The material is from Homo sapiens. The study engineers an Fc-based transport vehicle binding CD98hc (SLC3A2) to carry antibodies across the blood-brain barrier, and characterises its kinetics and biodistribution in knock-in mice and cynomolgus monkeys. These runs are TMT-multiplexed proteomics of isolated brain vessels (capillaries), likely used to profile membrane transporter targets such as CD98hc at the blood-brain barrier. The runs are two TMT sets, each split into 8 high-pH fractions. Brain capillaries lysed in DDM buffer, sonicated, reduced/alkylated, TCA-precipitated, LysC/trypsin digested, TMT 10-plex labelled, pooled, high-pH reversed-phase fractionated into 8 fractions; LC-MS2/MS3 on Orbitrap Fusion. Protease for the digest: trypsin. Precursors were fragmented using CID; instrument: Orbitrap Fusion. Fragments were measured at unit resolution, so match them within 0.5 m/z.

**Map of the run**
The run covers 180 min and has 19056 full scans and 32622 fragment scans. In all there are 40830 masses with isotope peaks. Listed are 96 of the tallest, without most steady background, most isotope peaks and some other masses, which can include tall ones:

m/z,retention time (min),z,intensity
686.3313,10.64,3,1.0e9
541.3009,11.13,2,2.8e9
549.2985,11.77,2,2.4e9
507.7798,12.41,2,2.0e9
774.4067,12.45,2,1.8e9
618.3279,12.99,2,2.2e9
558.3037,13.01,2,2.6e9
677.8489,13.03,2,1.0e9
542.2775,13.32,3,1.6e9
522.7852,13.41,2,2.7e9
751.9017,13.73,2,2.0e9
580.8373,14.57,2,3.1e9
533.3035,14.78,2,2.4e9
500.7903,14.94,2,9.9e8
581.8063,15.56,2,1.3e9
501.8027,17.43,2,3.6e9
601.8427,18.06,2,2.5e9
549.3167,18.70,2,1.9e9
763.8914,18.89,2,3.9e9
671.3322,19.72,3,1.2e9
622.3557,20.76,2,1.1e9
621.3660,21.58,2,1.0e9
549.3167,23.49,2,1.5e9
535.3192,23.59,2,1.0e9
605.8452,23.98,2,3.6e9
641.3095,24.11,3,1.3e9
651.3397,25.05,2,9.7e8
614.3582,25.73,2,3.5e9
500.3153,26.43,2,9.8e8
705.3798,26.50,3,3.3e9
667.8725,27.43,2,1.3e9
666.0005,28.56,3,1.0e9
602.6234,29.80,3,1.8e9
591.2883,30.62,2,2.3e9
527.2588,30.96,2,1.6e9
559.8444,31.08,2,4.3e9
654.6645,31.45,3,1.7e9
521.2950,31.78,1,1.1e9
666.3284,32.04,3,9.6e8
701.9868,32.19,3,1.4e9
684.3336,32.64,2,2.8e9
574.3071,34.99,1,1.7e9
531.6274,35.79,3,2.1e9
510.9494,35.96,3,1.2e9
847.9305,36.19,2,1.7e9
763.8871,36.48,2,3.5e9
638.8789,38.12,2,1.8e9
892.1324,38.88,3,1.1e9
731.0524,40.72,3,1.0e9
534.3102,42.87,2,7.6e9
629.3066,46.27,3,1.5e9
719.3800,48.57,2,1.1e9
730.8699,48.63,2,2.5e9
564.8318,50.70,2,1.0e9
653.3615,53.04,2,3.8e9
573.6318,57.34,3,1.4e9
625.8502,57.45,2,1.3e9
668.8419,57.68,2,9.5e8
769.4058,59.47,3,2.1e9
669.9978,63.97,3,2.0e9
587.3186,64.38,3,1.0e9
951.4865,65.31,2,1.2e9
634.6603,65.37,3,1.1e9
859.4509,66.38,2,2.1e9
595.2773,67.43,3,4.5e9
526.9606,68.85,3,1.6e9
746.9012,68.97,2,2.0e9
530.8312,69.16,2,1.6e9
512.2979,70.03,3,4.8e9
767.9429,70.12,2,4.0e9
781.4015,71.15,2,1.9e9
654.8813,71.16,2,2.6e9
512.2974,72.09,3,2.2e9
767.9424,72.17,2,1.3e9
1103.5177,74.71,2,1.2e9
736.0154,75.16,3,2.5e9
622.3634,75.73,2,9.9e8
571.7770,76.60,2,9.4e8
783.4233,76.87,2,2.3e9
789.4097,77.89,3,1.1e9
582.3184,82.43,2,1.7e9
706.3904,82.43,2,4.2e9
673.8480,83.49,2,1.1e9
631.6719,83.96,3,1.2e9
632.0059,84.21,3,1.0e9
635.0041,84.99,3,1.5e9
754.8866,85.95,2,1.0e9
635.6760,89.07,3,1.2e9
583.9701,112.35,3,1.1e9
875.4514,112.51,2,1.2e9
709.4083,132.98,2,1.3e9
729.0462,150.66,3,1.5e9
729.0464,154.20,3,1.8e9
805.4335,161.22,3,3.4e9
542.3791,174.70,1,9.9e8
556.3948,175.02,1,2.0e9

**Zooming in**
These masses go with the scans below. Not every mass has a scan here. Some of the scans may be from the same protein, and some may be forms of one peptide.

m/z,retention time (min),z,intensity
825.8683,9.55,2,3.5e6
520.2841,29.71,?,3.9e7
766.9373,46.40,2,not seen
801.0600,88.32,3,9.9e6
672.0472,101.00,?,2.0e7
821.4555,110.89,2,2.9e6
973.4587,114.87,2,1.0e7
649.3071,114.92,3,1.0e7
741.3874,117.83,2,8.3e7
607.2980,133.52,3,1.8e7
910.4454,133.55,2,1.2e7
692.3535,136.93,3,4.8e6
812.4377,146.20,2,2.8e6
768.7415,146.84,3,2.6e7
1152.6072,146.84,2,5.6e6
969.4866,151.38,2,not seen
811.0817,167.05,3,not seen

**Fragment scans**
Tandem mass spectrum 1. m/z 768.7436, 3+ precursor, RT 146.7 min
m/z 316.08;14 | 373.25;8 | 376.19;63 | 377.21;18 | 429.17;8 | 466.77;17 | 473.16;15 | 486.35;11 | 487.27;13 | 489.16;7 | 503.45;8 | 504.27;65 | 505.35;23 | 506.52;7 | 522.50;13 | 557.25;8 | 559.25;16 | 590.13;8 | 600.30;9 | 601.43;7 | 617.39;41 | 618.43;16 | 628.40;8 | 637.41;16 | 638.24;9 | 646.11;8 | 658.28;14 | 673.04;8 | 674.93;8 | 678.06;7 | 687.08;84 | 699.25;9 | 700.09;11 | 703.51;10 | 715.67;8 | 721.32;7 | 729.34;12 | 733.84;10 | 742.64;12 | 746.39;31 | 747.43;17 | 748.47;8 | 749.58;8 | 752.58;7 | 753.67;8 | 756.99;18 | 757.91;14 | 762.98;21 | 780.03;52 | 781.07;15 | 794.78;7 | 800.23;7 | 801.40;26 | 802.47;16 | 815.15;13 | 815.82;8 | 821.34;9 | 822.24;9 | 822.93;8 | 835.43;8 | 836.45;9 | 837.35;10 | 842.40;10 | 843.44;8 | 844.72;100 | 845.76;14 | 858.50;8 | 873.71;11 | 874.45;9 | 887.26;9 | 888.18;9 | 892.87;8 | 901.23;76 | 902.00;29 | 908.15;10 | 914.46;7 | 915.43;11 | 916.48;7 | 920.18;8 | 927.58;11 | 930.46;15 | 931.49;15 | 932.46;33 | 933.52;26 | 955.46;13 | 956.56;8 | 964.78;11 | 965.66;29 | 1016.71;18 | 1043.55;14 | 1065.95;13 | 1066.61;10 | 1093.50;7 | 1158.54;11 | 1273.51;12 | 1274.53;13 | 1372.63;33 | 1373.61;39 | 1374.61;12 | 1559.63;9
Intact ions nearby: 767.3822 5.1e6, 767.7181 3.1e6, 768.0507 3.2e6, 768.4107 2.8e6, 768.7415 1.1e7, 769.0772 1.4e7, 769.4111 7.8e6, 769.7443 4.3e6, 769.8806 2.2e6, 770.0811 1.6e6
Best hit: (+229.16)-AENTGVELDDVWELQK(+229.16)
Posterior probability: 99%
Source protein: Spectrin alpha chain, erythrocytic 1 (SPTA1, P02549)
Identified fragments: 376.19 (y1) | 377.21 (y1 M+1) | 466.77 (y5^2) | 487.27 (y2-17) | 504.27 (y2) | 505.35 (y2 M+1) | 522.50 (b8^2) | 600.30 (y3-17) | 617.39 (y3) | 618.43 (y3 M+1) | 637.41 (b10^2) | 687.08 (b11^2) | 729.34 (y4-17) | 746.39 (y4) | 747.43 (y4 M+1) | 752.58 (y10^2) | 762.98 (p-18^3) | 780.03 (b12^2) | 801.40 (b6) | 802.47 (b6 M+1) | 835.43 (b13-18^2) | 844.72 (b13^2) | 901.23 (b14^2) | 914.46 (y5-18) | 915.43 (y5-17) | 916.48 (y5-17 M+1) | 930.46 (b7) | 932.46 (y5) | 1043.55 (b8) | 1158.54 (b9) | 1273.51 (b10) | 1372.63 (b11)

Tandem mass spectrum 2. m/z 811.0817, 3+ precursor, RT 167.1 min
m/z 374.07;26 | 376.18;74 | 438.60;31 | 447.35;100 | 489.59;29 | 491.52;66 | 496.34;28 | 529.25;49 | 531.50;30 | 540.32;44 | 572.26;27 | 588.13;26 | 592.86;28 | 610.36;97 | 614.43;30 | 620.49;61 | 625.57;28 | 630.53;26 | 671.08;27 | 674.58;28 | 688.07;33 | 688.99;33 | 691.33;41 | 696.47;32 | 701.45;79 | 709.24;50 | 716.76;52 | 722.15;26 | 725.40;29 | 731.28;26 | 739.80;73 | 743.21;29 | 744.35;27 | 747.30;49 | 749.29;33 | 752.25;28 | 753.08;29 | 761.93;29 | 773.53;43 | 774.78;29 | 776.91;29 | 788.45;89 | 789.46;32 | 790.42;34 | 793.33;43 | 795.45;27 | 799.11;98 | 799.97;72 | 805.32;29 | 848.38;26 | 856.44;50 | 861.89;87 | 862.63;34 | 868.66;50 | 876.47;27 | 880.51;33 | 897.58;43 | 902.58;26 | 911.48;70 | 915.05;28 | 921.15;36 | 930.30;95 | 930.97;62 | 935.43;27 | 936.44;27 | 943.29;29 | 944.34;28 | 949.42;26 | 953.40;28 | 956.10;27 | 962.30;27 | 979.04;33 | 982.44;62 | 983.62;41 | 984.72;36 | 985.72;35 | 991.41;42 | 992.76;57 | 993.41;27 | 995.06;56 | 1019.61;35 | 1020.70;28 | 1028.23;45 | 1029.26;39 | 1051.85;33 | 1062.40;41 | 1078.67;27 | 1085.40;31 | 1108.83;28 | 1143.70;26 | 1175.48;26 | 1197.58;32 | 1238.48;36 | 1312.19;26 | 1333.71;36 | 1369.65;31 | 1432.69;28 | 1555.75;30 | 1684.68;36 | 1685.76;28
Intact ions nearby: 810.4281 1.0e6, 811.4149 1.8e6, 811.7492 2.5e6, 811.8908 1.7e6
Best hit: ITDLEHFAESLIADEHYAK(+229.16)
Posterior probability: 99%
Source protein: Spectrin alpha chain, erythrocytic 1 (SPTA1, P02549)
Identified fragments: 376.18 (y1) | 447.35 (y2) | 496.34 (y6^2 or y11-18^3) | 529.25 (b9^2) | 572.26 (b5 or b10^2) | 610.36 (y3) | 701.45 (y16^3) | 709.24 (b6) | 739.80 (y17^3) | 747.30 (y4) | 753.08 (y11^2) | 773.53 (y18^3) | 788.45 (y12^2) | 805.32 (p-18^3) | 856.44 (b7) | 861.89 (y13^2) | 876.47 (y5) | 902.58 (b16-18^2) | 911.48 (b16^2) | 930.30 (y14^2) | 991.41 (y6) | 992.76 (b17^2) | 995.06 (y15^2) | 1051.85 (y16^2) | 1062.40 (y7) | 1108.83 (y17^2) | 1175.48 (y8) | 1369.65 (b12) | 1555.75 (b14) | 1684.68 (b15) | 1685.76 (b15 M+1)

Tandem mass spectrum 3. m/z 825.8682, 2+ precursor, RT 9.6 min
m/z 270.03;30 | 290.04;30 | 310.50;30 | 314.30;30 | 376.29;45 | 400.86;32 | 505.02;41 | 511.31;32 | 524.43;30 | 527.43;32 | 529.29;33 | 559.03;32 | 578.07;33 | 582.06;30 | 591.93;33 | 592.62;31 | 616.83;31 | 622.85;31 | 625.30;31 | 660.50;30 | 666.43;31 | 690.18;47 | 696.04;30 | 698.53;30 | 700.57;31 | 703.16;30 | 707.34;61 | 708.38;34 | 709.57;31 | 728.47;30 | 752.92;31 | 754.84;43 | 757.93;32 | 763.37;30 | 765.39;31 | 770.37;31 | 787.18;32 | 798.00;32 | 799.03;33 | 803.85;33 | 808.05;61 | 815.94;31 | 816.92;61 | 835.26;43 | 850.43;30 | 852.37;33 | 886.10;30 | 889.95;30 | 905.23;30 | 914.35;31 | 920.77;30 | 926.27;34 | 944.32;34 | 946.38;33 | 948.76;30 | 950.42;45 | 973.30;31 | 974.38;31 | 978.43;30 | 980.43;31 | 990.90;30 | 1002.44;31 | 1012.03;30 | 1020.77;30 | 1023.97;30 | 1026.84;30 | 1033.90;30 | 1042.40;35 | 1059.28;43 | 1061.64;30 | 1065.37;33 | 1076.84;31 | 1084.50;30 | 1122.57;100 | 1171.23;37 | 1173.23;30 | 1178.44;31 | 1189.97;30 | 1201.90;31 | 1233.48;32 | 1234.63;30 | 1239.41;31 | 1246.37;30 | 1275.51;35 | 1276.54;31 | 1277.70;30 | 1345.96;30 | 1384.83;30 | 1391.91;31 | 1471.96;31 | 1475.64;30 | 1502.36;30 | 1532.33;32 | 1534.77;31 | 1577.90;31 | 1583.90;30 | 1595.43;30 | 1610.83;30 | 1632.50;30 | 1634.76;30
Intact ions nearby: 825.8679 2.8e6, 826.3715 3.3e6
Best hit: AAEEQGDDQDSEK(+229.16)
Posterior probability: 99%
Source protein: Heterogeneous nuclear ribonucleoprotein U-like protein 2 (HNRNPUL2, Q1KMD3)
Identified fragments: 376.29 (y1) | 529.29 (b5) | 707.34 (y4) | 708.38 (y4 M+1) | 754.84 (y11^2) | 816.92 (p-18^2) | 835.26 (y5) | 944.32 (b9) | 950.42 (y6) | 1059.28 (b10) | 1065.37 (y7) | 1122.57 (y8) | 1275.51 (b12) | 1276.54 (b12 M+1)

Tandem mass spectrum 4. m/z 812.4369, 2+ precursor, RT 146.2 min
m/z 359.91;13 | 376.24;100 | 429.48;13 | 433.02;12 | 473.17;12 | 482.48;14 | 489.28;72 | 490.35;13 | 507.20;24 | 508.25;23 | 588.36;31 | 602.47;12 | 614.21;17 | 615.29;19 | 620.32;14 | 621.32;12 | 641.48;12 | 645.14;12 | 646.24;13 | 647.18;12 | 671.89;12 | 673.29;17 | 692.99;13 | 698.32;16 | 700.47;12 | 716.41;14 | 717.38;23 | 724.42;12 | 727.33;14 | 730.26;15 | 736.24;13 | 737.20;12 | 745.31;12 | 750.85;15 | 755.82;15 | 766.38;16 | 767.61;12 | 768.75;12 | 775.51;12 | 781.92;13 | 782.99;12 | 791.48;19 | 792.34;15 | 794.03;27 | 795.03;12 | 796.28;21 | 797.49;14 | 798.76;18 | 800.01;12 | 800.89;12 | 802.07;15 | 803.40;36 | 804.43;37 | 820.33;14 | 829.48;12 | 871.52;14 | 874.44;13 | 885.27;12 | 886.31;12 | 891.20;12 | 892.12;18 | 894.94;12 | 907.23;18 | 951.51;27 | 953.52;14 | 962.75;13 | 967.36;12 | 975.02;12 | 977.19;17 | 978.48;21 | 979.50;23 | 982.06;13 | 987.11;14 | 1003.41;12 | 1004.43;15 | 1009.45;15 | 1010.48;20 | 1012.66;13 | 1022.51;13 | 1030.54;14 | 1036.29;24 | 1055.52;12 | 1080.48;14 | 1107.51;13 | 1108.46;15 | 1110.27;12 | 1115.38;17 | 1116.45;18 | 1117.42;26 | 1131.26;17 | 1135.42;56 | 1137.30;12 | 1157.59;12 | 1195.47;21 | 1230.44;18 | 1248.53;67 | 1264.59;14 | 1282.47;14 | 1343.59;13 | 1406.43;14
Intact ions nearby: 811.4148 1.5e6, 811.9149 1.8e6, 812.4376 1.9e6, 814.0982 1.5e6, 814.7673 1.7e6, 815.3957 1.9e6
Best hit: LDISDEFSEVIK(+229.16)
Posterior probability: 99%
Source protein: EH domain-containing protein 1 (EHD1, Q9H4M9) (or a close relative)
Identified fragments: 376.24 (y1) | 489.28 (y2) | 490.35 (y2 M+1) | 588.36 (y3) | 673.29 (b6) | 698.32 (y10^2) | 717.38 (y4) | 803.40 (p-18^2) | 804.43 (y5) | 820.33 (b7) | 951.51 (y6) | 1036.29 (b9) | 1080.48 (y7) | 1117.42 (b10-18) | 1135.42 (b10) | 1195.47 (y8) | 1248.53 (b11) | 1264.59 (y9-18)

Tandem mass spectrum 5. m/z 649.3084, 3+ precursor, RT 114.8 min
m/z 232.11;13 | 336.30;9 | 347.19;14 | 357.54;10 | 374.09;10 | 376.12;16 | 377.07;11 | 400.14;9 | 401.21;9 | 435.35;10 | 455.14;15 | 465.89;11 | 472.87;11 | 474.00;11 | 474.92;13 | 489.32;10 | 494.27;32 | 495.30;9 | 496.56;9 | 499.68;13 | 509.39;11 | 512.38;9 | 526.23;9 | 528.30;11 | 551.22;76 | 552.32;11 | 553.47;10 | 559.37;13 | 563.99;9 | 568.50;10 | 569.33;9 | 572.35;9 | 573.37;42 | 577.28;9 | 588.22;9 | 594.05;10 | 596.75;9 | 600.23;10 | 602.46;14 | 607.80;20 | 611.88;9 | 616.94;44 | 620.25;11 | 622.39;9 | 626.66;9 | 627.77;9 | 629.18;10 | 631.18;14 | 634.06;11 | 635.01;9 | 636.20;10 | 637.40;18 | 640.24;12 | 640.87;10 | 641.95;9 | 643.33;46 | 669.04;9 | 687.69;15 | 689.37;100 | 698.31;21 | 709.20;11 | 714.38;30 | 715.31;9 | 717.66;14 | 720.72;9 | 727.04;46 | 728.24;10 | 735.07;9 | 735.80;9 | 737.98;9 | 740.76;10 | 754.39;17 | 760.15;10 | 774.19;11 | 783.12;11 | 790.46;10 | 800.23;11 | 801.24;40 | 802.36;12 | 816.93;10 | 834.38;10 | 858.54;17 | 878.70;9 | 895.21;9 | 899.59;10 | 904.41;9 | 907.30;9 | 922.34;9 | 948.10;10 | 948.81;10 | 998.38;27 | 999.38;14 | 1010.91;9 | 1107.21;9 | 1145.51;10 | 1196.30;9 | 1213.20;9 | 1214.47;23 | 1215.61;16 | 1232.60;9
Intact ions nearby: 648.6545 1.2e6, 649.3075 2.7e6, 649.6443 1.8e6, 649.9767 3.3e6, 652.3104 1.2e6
Best hit: (+229.16)-PQLGEDEFSYGFDGR
Posterior probability: 99%
Source protein: Heterogeneous nuclear ribonucleoprotein U-like protein 2 (HNRNPUL2, Q1KMD3)
Identified fragments: 232.11 (y2) | 347.19 (y3) | 401.21 (y7^2) | 455.14 (b2) | 474.92 (y8^2) | 494.27 (y4) | 495.30 (y4 M+1) | 499.68 (b7^2) | 551.22 (y5) | 552.32 (y5 M+1) | 573.37 (b8^2) | 596.75 (y10^2) | 616.94 (b9^2) | 643.33 (p-18^3) | 689.37 (b10-18^2 or y12^2) | 698.31 (b10^2) | 714.38 (y6) | 715.31 (y6 M+1) | 727.04 (b11^2) | 754.39 (b5) | 801.24 (y7) | 802.36 (y7 M+1) | 998.38 (b7) | 999.38 (b7 M+1) | 1145.51 (b8) | 1232.60 (b9)

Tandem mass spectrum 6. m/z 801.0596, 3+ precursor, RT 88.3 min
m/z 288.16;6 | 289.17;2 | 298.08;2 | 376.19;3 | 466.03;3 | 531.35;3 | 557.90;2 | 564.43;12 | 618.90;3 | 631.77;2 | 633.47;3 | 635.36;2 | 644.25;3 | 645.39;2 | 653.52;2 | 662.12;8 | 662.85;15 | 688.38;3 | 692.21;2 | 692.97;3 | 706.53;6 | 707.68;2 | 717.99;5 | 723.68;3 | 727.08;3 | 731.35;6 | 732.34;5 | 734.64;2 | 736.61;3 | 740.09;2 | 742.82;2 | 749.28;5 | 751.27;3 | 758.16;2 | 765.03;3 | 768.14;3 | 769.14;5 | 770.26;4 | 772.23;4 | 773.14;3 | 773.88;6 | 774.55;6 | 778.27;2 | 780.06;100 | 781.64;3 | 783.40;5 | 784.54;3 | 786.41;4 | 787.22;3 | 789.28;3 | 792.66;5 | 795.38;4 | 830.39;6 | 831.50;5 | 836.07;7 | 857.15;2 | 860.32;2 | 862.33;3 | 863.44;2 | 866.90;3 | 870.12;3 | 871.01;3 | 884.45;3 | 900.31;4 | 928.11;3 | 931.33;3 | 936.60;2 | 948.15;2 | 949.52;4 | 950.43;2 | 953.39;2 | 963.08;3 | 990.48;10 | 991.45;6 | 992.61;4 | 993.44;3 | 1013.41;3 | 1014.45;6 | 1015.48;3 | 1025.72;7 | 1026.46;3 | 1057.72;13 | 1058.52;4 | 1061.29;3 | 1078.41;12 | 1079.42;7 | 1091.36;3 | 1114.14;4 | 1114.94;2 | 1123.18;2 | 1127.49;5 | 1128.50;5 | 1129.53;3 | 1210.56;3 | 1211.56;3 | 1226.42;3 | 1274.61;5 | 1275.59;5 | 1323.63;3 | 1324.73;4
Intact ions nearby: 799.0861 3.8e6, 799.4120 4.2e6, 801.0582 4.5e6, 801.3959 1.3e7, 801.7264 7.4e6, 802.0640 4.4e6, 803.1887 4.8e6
Best hit: (+229.16)-M(+15.99)EENLSEPVHC(+57.02)VSLNEIR
Posterior probability: 99%
Source protein: Spectrin alpha chain, erythrocytic 1 (SPTA1, P02549)
Identified fragments: 288.16 (y2) | 564.43 (y9^2) | 644.25 (y5) | 749.28 (b4) | 830.39 (y7) | 862.33 (b5) | 990.48 (y8) | 991.45 (y8 M+1) | 1057.72 (b16^2) | 1078.41 (b7) | 1079.42 (b7 M+1) | 1127.49 (y9) | 1128.50 (y9 M+1) | 1274.61 (b9) | 1323.63 (y11)

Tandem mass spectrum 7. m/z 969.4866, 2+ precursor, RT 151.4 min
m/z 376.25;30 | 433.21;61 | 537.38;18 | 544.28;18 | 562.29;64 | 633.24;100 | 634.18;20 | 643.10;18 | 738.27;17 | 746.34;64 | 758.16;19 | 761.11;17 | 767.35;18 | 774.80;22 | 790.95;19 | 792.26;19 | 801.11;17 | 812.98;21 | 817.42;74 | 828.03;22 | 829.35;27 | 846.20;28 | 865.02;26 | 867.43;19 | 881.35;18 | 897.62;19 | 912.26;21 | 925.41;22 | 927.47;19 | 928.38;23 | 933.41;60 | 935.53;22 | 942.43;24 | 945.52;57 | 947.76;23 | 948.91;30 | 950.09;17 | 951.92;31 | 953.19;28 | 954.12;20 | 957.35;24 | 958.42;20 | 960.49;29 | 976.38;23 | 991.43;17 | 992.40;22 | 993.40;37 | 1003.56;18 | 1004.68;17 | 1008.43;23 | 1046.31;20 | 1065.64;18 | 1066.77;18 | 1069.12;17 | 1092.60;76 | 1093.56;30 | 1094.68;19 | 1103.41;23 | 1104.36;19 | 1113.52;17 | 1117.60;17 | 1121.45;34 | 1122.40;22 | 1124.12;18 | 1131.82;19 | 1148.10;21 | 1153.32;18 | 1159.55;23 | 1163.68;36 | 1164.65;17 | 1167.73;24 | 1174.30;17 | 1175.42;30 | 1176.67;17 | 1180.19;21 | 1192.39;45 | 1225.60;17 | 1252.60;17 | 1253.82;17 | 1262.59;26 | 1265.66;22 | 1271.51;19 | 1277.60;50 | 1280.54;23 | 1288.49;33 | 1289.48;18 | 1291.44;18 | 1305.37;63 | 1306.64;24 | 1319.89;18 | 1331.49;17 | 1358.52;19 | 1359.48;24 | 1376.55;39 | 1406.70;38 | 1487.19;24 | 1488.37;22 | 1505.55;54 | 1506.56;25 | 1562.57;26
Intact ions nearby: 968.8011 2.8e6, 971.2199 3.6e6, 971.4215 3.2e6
Best hit: SSDEIENAFQALAEGK(+229.16)
Posterior probability: 99%
Source protein: Spectrin alpha chain, erythrocytic 1 (SPTA1, P02549)
Identified fragments: 376.25 (y1) | 433.21 (y2) | 544.28 (y3-18) | 562.29 (y3) | 633.24 (y4) | 634.18 (y4 M+1) | 643.10 (b6-18) | 746.34 (y5) | 758.16 (b7-17) | 817.42 (y6) | 846.20 (b8) | 927.47 (y7-18) | 945.52 (y7) | 960.49 (p-18^2) | 993.40 (b9) | 1092.60 (y8) | 1093.56 (y8 M+1) | 1103.41 (b10-18) | 1121.45 (b10) | 1122.40 (b10 M+1) | 1163.68 (y9) | 1164.65 (y9 M+1) | 1175.42 (b11-17) | 1192.39 (b11) | 1277.60 (y10) | 1288.49 (b12-17) | 1289.48 (b12-17 M+1) | 1358.52 (b13-18) | 1359.48 (b13-17) | 1376.55 (b13) | 1406.70 (y11) | 1505.55 (b14) | 1506.56 (b14 M+1) | 1562.57 (b15)

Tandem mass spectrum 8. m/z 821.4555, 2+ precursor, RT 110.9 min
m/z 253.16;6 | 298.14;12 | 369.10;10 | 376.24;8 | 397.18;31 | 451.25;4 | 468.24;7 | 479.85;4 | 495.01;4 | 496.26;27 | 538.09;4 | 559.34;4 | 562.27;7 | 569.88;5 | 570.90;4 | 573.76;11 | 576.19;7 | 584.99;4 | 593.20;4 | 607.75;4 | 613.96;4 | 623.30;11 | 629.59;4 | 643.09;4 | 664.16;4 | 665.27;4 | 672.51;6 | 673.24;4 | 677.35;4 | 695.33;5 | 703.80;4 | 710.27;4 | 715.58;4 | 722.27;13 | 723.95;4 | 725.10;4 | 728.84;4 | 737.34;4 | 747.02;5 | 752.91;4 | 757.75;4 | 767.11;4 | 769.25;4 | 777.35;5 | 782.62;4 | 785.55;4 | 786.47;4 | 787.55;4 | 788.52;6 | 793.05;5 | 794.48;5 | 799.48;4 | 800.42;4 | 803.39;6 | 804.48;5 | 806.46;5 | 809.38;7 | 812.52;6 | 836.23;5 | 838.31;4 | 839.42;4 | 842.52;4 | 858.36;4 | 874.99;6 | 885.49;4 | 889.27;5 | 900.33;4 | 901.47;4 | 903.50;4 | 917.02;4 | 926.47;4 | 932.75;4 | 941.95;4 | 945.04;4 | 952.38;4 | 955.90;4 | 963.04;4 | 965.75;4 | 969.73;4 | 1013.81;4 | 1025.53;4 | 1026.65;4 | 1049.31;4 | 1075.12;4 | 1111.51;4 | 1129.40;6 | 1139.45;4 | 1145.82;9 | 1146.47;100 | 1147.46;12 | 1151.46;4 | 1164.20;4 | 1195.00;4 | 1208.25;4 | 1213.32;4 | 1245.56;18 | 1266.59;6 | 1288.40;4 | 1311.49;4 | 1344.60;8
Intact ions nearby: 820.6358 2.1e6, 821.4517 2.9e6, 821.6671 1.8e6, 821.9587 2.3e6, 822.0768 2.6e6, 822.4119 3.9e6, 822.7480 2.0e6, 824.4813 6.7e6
Best hit: VVVVVPNEEDWK(+229.16)
Posterior probability: 99%
Source protein: Heterogeneous nuclear ribonucleoprotein U-like protein 2 (HNRNPUL2, Q1KMD3)
Identified fragments: 298.14 (b3) | 369.10 (a4) | 376.24 (y1) | 397.18 (b4) | 468.24 (a5) | 496.26 (b5) | 562.27 (y2) | 573.76 (y7^2) | 623.30 (y8^2) | 677.35 (y3) | 722.27 (y10^2) | 806.46 (y4) | 1146.47 (y7) | 1147.46 (y7 M+1) | 1245.56 (y8) | 1266.59 (b11) | 1344.60 (y9)

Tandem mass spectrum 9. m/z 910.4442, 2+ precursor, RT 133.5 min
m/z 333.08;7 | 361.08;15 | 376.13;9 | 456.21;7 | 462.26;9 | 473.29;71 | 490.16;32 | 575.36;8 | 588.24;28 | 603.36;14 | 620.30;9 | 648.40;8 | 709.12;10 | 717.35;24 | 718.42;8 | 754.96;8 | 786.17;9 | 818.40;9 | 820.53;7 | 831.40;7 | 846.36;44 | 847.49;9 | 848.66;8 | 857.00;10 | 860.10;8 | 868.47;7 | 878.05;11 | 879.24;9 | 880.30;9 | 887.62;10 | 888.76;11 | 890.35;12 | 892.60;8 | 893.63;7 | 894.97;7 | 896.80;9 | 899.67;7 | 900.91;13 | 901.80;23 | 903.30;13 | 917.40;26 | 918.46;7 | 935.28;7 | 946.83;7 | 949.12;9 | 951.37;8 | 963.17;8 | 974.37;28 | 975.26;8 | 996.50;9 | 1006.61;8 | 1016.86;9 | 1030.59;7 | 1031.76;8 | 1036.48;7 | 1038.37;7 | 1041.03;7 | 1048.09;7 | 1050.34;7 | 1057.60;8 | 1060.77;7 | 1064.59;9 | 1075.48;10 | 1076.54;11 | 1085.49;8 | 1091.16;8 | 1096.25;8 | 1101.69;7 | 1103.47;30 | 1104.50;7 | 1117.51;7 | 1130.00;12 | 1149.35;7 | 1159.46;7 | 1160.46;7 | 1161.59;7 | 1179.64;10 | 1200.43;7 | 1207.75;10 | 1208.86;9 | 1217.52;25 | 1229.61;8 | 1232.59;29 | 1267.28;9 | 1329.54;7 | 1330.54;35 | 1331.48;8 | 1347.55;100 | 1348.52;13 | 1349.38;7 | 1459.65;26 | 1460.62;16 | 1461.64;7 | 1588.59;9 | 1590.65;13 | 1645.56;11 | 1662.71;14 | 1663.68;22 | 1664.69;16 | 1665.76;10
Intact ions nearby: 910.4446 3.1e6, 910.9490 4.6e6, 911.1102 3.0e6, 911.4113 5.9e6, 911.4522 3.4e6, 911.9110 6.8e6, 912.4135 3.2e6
Best hit: (+229.16)-MELNEAWEDLQGR
Posterior probability: 99%
Source protein: Spectrin alpha chain, erythrocytic 1 (SPTA1, P02549)
Identified fragments: 333.08 (a1) | 361.08 (b1) | 456.21 (y4-17) | 462.26 (a2) | 473.29 (y4) | 490.16 (b2) | 575.36 (a3) | 588.24 (y5) | 603.36 (b3) | 717.35 (b4 or y6) | 818.40 (a5) | 846.36 (b5) | 847.49 (b5 M+1) | 903.30 (y7) | 917.40 (b6) | 918.46 (b6 M+1) | 974.37 (y8) | 975.26 (y8 M+1) | 1075.48 (a7) | 1103.47 (y9 or b7) | 1200.43 (y10-17) | 1217.52 (y10) | 1232.59 (b8) | 1329.54 (b9-18) | 1330.54 (y11) | 1331.48 (y11 M+1) | 1347.55 (b9) | 1348.52 (b9 M+1) | 1459.65 (y12) | 1588.59 (b11)

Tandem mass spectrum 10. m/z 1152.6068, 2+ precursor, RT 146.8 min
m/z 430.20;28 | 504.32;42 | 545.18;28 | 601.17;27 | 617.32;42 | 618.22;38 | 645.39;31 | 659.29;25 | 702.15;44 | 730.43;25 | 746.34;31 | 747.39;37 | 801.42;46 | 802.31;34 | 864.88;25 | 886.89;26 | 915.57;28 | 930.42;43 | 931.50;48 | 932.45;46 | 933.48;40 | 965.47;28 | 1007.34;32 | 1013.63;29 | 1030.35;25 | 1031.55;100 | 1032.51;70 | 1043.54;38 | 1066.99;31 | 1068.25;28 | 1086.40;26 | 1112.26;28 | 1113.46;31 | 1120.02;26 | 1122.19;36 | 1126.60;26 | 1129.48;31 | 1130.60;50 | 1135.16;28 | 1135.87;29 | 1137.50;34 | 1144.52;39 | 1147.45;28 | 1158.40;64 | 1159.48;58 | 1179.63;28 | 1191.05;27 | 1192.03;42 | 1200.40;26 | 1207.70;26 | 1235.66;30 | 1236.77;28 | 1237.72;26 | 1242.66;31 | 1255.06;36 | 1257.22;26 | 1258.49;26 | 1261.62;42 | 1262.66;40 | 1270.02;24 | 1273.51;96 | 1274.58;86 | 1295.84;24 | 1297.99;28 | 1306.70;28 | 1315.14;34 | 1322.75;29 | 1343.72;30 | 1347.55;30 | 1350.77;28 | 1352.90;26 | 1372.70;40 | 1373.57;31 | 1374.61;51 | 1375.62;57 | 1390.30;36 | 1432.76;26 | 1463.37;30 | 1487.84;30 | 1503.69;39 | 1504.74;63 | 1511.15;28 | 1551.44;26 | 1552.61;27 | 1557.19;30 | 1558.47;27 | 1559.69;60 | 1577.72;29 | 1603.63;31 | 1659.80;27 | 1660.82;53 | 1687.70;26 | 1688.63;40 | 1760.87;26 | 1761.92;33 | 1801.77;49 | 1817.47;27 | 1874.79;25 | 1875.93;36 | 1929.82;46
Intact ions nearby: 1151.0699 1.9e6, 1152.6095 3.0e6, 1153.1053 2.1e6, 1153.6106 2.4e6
The same neutral mass as scan 1, at another charge and at about the same time. Recurring here: that scan's b7, b8, b9, b10, b11, y2, y3 and y4.
Best hit: (+229.16)-AENTGVELDDVWELQK(+229.16)
Posterior probability: 99%
Source protein: Spectrin alpha chain, erythrocytic 1 (SPTA1, P02549)
Identified fragments: 430.20 (b2) | 504.32 (y2) | 617.32 (y3) | 645.39 (b4) | 702.15 (b5) | 746.34 (y4) | 801.42 (b6) | 930.42 (b7) | 1013.63 (y6-18) | 1031.55 (y6) | 1032.51 (y6 M+1) | 1043.54 (b8) | 1158.40 (b9) | 1159.48 (b9 M+1) | 1261.62 (y8) | 1262.66 (y8 M+1) | 1273.51 (b10) | 1274.58 (b10 M+1) | 1372.70 (b11) | 1373.57 (b11 M+1) | 1374.61 (y9) | 1503.69 (y10) | 1659.80 (y12) | 1687.70 (b13) | 1760.87 (y13) | 1761.92 (y13 M+1) | 1874.79 (y14)

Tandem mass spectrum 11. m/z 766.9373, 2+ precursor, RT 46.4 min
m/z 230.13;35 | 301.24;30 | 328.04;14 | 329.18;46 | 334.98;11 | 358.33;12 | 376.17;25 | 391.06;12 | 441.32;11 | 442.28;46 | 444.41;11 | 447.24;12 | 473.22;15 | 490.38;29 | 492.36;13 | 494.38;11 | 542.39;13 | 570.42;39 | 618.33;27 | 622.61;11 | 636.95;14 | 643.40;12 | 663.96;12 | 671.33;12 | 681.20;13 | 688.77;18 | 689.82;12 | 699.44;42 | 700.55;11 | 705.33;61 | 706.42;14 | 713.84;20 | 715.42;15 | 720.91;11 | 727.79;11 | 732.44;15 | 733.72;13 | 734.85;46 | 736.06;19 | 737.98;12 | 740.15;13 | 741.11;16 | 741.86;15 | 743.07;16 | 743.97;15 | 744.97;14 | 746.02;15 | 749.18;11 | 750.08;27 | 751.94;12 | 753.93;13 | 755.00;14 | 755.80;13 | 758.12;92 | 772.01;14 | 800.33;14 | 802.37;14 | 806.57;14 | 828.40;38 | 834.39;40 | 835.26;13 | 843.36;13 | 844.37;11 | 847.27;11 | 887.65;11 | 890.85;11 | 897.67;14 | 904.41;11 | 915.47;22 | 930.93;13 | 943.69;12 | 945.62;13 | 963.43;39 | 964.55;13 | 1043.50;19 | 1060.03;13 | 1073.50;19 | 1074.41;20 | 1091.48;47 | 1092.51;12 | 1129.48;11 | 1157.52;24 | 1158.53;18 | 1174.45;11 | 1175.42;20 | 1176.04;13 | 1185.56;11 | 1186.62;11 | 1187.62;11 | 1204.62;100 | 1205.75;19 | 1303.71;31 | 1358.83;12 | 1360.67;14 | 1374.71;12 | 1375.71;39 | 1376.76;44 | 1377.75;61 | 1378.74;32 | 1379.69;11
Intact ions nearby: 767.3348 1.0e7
Best hit: (+229.16)-VLQEESQNK(+229.16)
Posterior probability: 99%
Source protein: Spectrin alpha chain, erythrocytic 1 (SPTA1, P02549)
Identified fragments: 301.24 (a1) | 329.18 (b1) | 376.17 (y1) | 442.28 (b2) | 473.22 (y2-17 or y6-18^2) | 490.38 (y2) | 542.39 (a3) | 570.42 (b3) | 618.33 (y3) | 699.44 (b4) | 700.55 (b4 M+1) | 705.33 (y4) | 706.42 (y4 M+1) | 758.12 (p-18^2) | 828.40 (b5) | 834.39 (y5) | 835.26 (y5 M+1) | 915.47 (b6) | 963.43 (y6) | 964.55 (y6 M+1) | 1043.50 (b7) | 1073.50 (y7-18) | 1091.48 (y7) | 1092.51 (y7 M+1) | 1157.52 (b8) | 1158.53 (b8 M+1) | 1204.62 (y8) | 1205.75 (y8 M+1)

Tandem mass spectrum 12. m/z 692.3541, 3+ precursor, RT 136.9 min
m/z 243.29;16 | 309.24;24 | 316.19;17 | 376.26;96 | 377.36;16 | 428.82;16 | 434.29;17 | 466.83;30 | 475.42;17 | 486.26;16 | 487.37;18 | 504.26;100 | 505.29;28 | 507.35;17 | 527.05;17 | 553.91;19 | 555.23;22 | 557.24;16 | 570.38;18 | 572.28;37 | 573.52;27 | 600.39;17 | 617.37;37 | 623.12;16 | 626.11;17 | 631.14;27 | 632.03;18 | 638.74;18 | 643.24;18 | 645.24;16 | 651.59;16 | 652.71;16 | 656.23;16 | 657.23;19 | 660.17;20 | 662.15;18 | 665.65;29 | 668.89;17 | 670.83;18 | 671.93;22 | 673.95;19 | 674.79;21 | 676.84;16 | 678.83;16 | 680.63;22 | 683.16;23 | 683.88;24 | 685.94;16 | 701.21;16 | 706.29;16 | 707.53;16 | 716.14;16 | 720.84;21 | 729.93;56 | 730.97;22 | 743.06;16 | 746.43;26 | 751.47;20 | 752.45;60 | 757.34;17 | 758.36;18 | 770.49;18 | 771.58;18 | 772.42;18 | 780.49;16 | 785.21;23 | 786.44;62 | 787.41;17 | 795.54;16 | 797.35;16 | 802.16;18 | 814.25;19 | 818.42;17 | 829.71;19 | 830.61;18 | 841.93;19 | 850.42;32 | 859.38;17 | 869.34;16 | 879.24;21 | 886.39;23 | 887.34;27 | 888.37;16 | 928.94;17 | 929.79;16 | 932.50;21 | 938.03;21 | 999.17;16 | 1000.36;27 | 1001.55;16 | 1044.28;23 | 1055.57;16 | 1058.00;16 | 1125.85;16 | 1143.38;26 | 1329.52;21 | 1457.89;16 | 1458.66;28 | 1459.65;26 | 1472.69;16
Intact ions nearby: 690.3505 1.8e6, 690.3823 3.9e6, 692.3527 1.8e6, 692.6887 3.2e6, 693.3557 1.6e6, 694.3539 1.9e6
Against scan 10, the neutral mass is about 229.16 Da lighter. Shared peaks include that scan's y2, y3 and y4. Shifted by that mass: that scan's b7 to 701.21, b11 to 1143.38, b13 to 1458.66.
Best hit: AENTGVELDDVWELQK(+229.16)
Posterior probability: 99%
Source protein: Spectrin alpha chain, erythrocytic 1 (SPTA1, P02549)
Identified fragments: 376.26 (y1) | 377.36 (y1 M+1) | 486.26 (y2-18) | 504.26 (y2) | 505.29 (y2 M+1) | 555.23 (b6-17) | 572.28 (b6 or b11^2) | 600.39 (y3-17) | 617.37 (y3) | 701.21 (b7) | 729.93 (b13^2) | 746.43 (y4) | 752.45 (y10^2) | 786.44 (b14^2) | 802.16 (y11^2) | 850.42 (b15^2) | 932.50 (y5) | 938.03 (y14^2) | 1143.38 (b11) | 1329.52 (b12) | 1458.66 (b13) | 1459.65 (b13 M+1)

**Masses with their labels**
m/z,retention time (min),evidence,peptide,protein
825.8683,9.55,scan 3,AAEEQGDDQDSEK(+229.16),HNRNPUL2
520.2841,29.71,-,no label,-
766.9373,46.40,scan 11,(+229.16)-VLQEESQNK(+229.16),SPTA1
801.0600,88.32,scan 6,(+229.16)-M(+15.99)EENLSEPVHC(+57.02)VSLNEIR,SPTA1
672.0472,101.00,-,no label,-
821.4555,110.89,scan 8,VVVVVPNEEDWK(+229.16),HNRNPUL2
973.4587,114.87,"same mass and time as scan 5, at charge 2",(+229.16)-PQLGEDEFSYGFDGR,HNRNPUL2
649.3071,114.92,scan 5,(+229.16)-PQLGEDEFSYGFDGR,HNRNPUL2
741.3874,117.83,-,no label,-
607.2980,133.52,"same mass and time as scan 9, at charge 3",(+229.16)-MELNEAWEDLQGR,SPTA1
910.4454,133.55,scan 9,(+229.16)-MELNEAWEDLQGR,SPTA1
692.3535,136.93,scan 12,AENTGVELDDVWELQK(+229.16),SPTA1
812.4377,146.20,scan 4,LDISDEFSEVIK(+229.16),EHD1 (or a close relative)
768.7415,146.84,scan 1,(+229.16)-AENTGVELDDVWELQK(+229.16),SPTA1
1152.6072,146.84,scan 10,(+229.16)-AENTGVELDDVWELQK(+229.16),SPTA1
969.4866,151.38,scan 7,SSDEIENAFQALAEGK(+229.16),SPTA1
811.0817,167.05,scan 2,ITDLEHFAESLIADEHYAK(+229.16),SPTA1

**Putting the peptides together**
- Scans 1, 2, 6, 7, 9, 10, 11 and 12: 6 peptides of Spectrin alpha chain, erythrocytic 1 (SPTA1, P02549). These scans cover residues 1103-1118, 1265-1277, 1450-1468, 1889-1897, 2062-2079 and 2353-2368 of its 2419 residues.
- Scans 3, 5 and 8: 3 peptides of Heterogeneous nuclear ribonucleoprotein U-like protein 2 (HNRNPUL2, Q1KMD3). These scans cover residues 175-187, 325-339 and 559-570 of its 747 residues.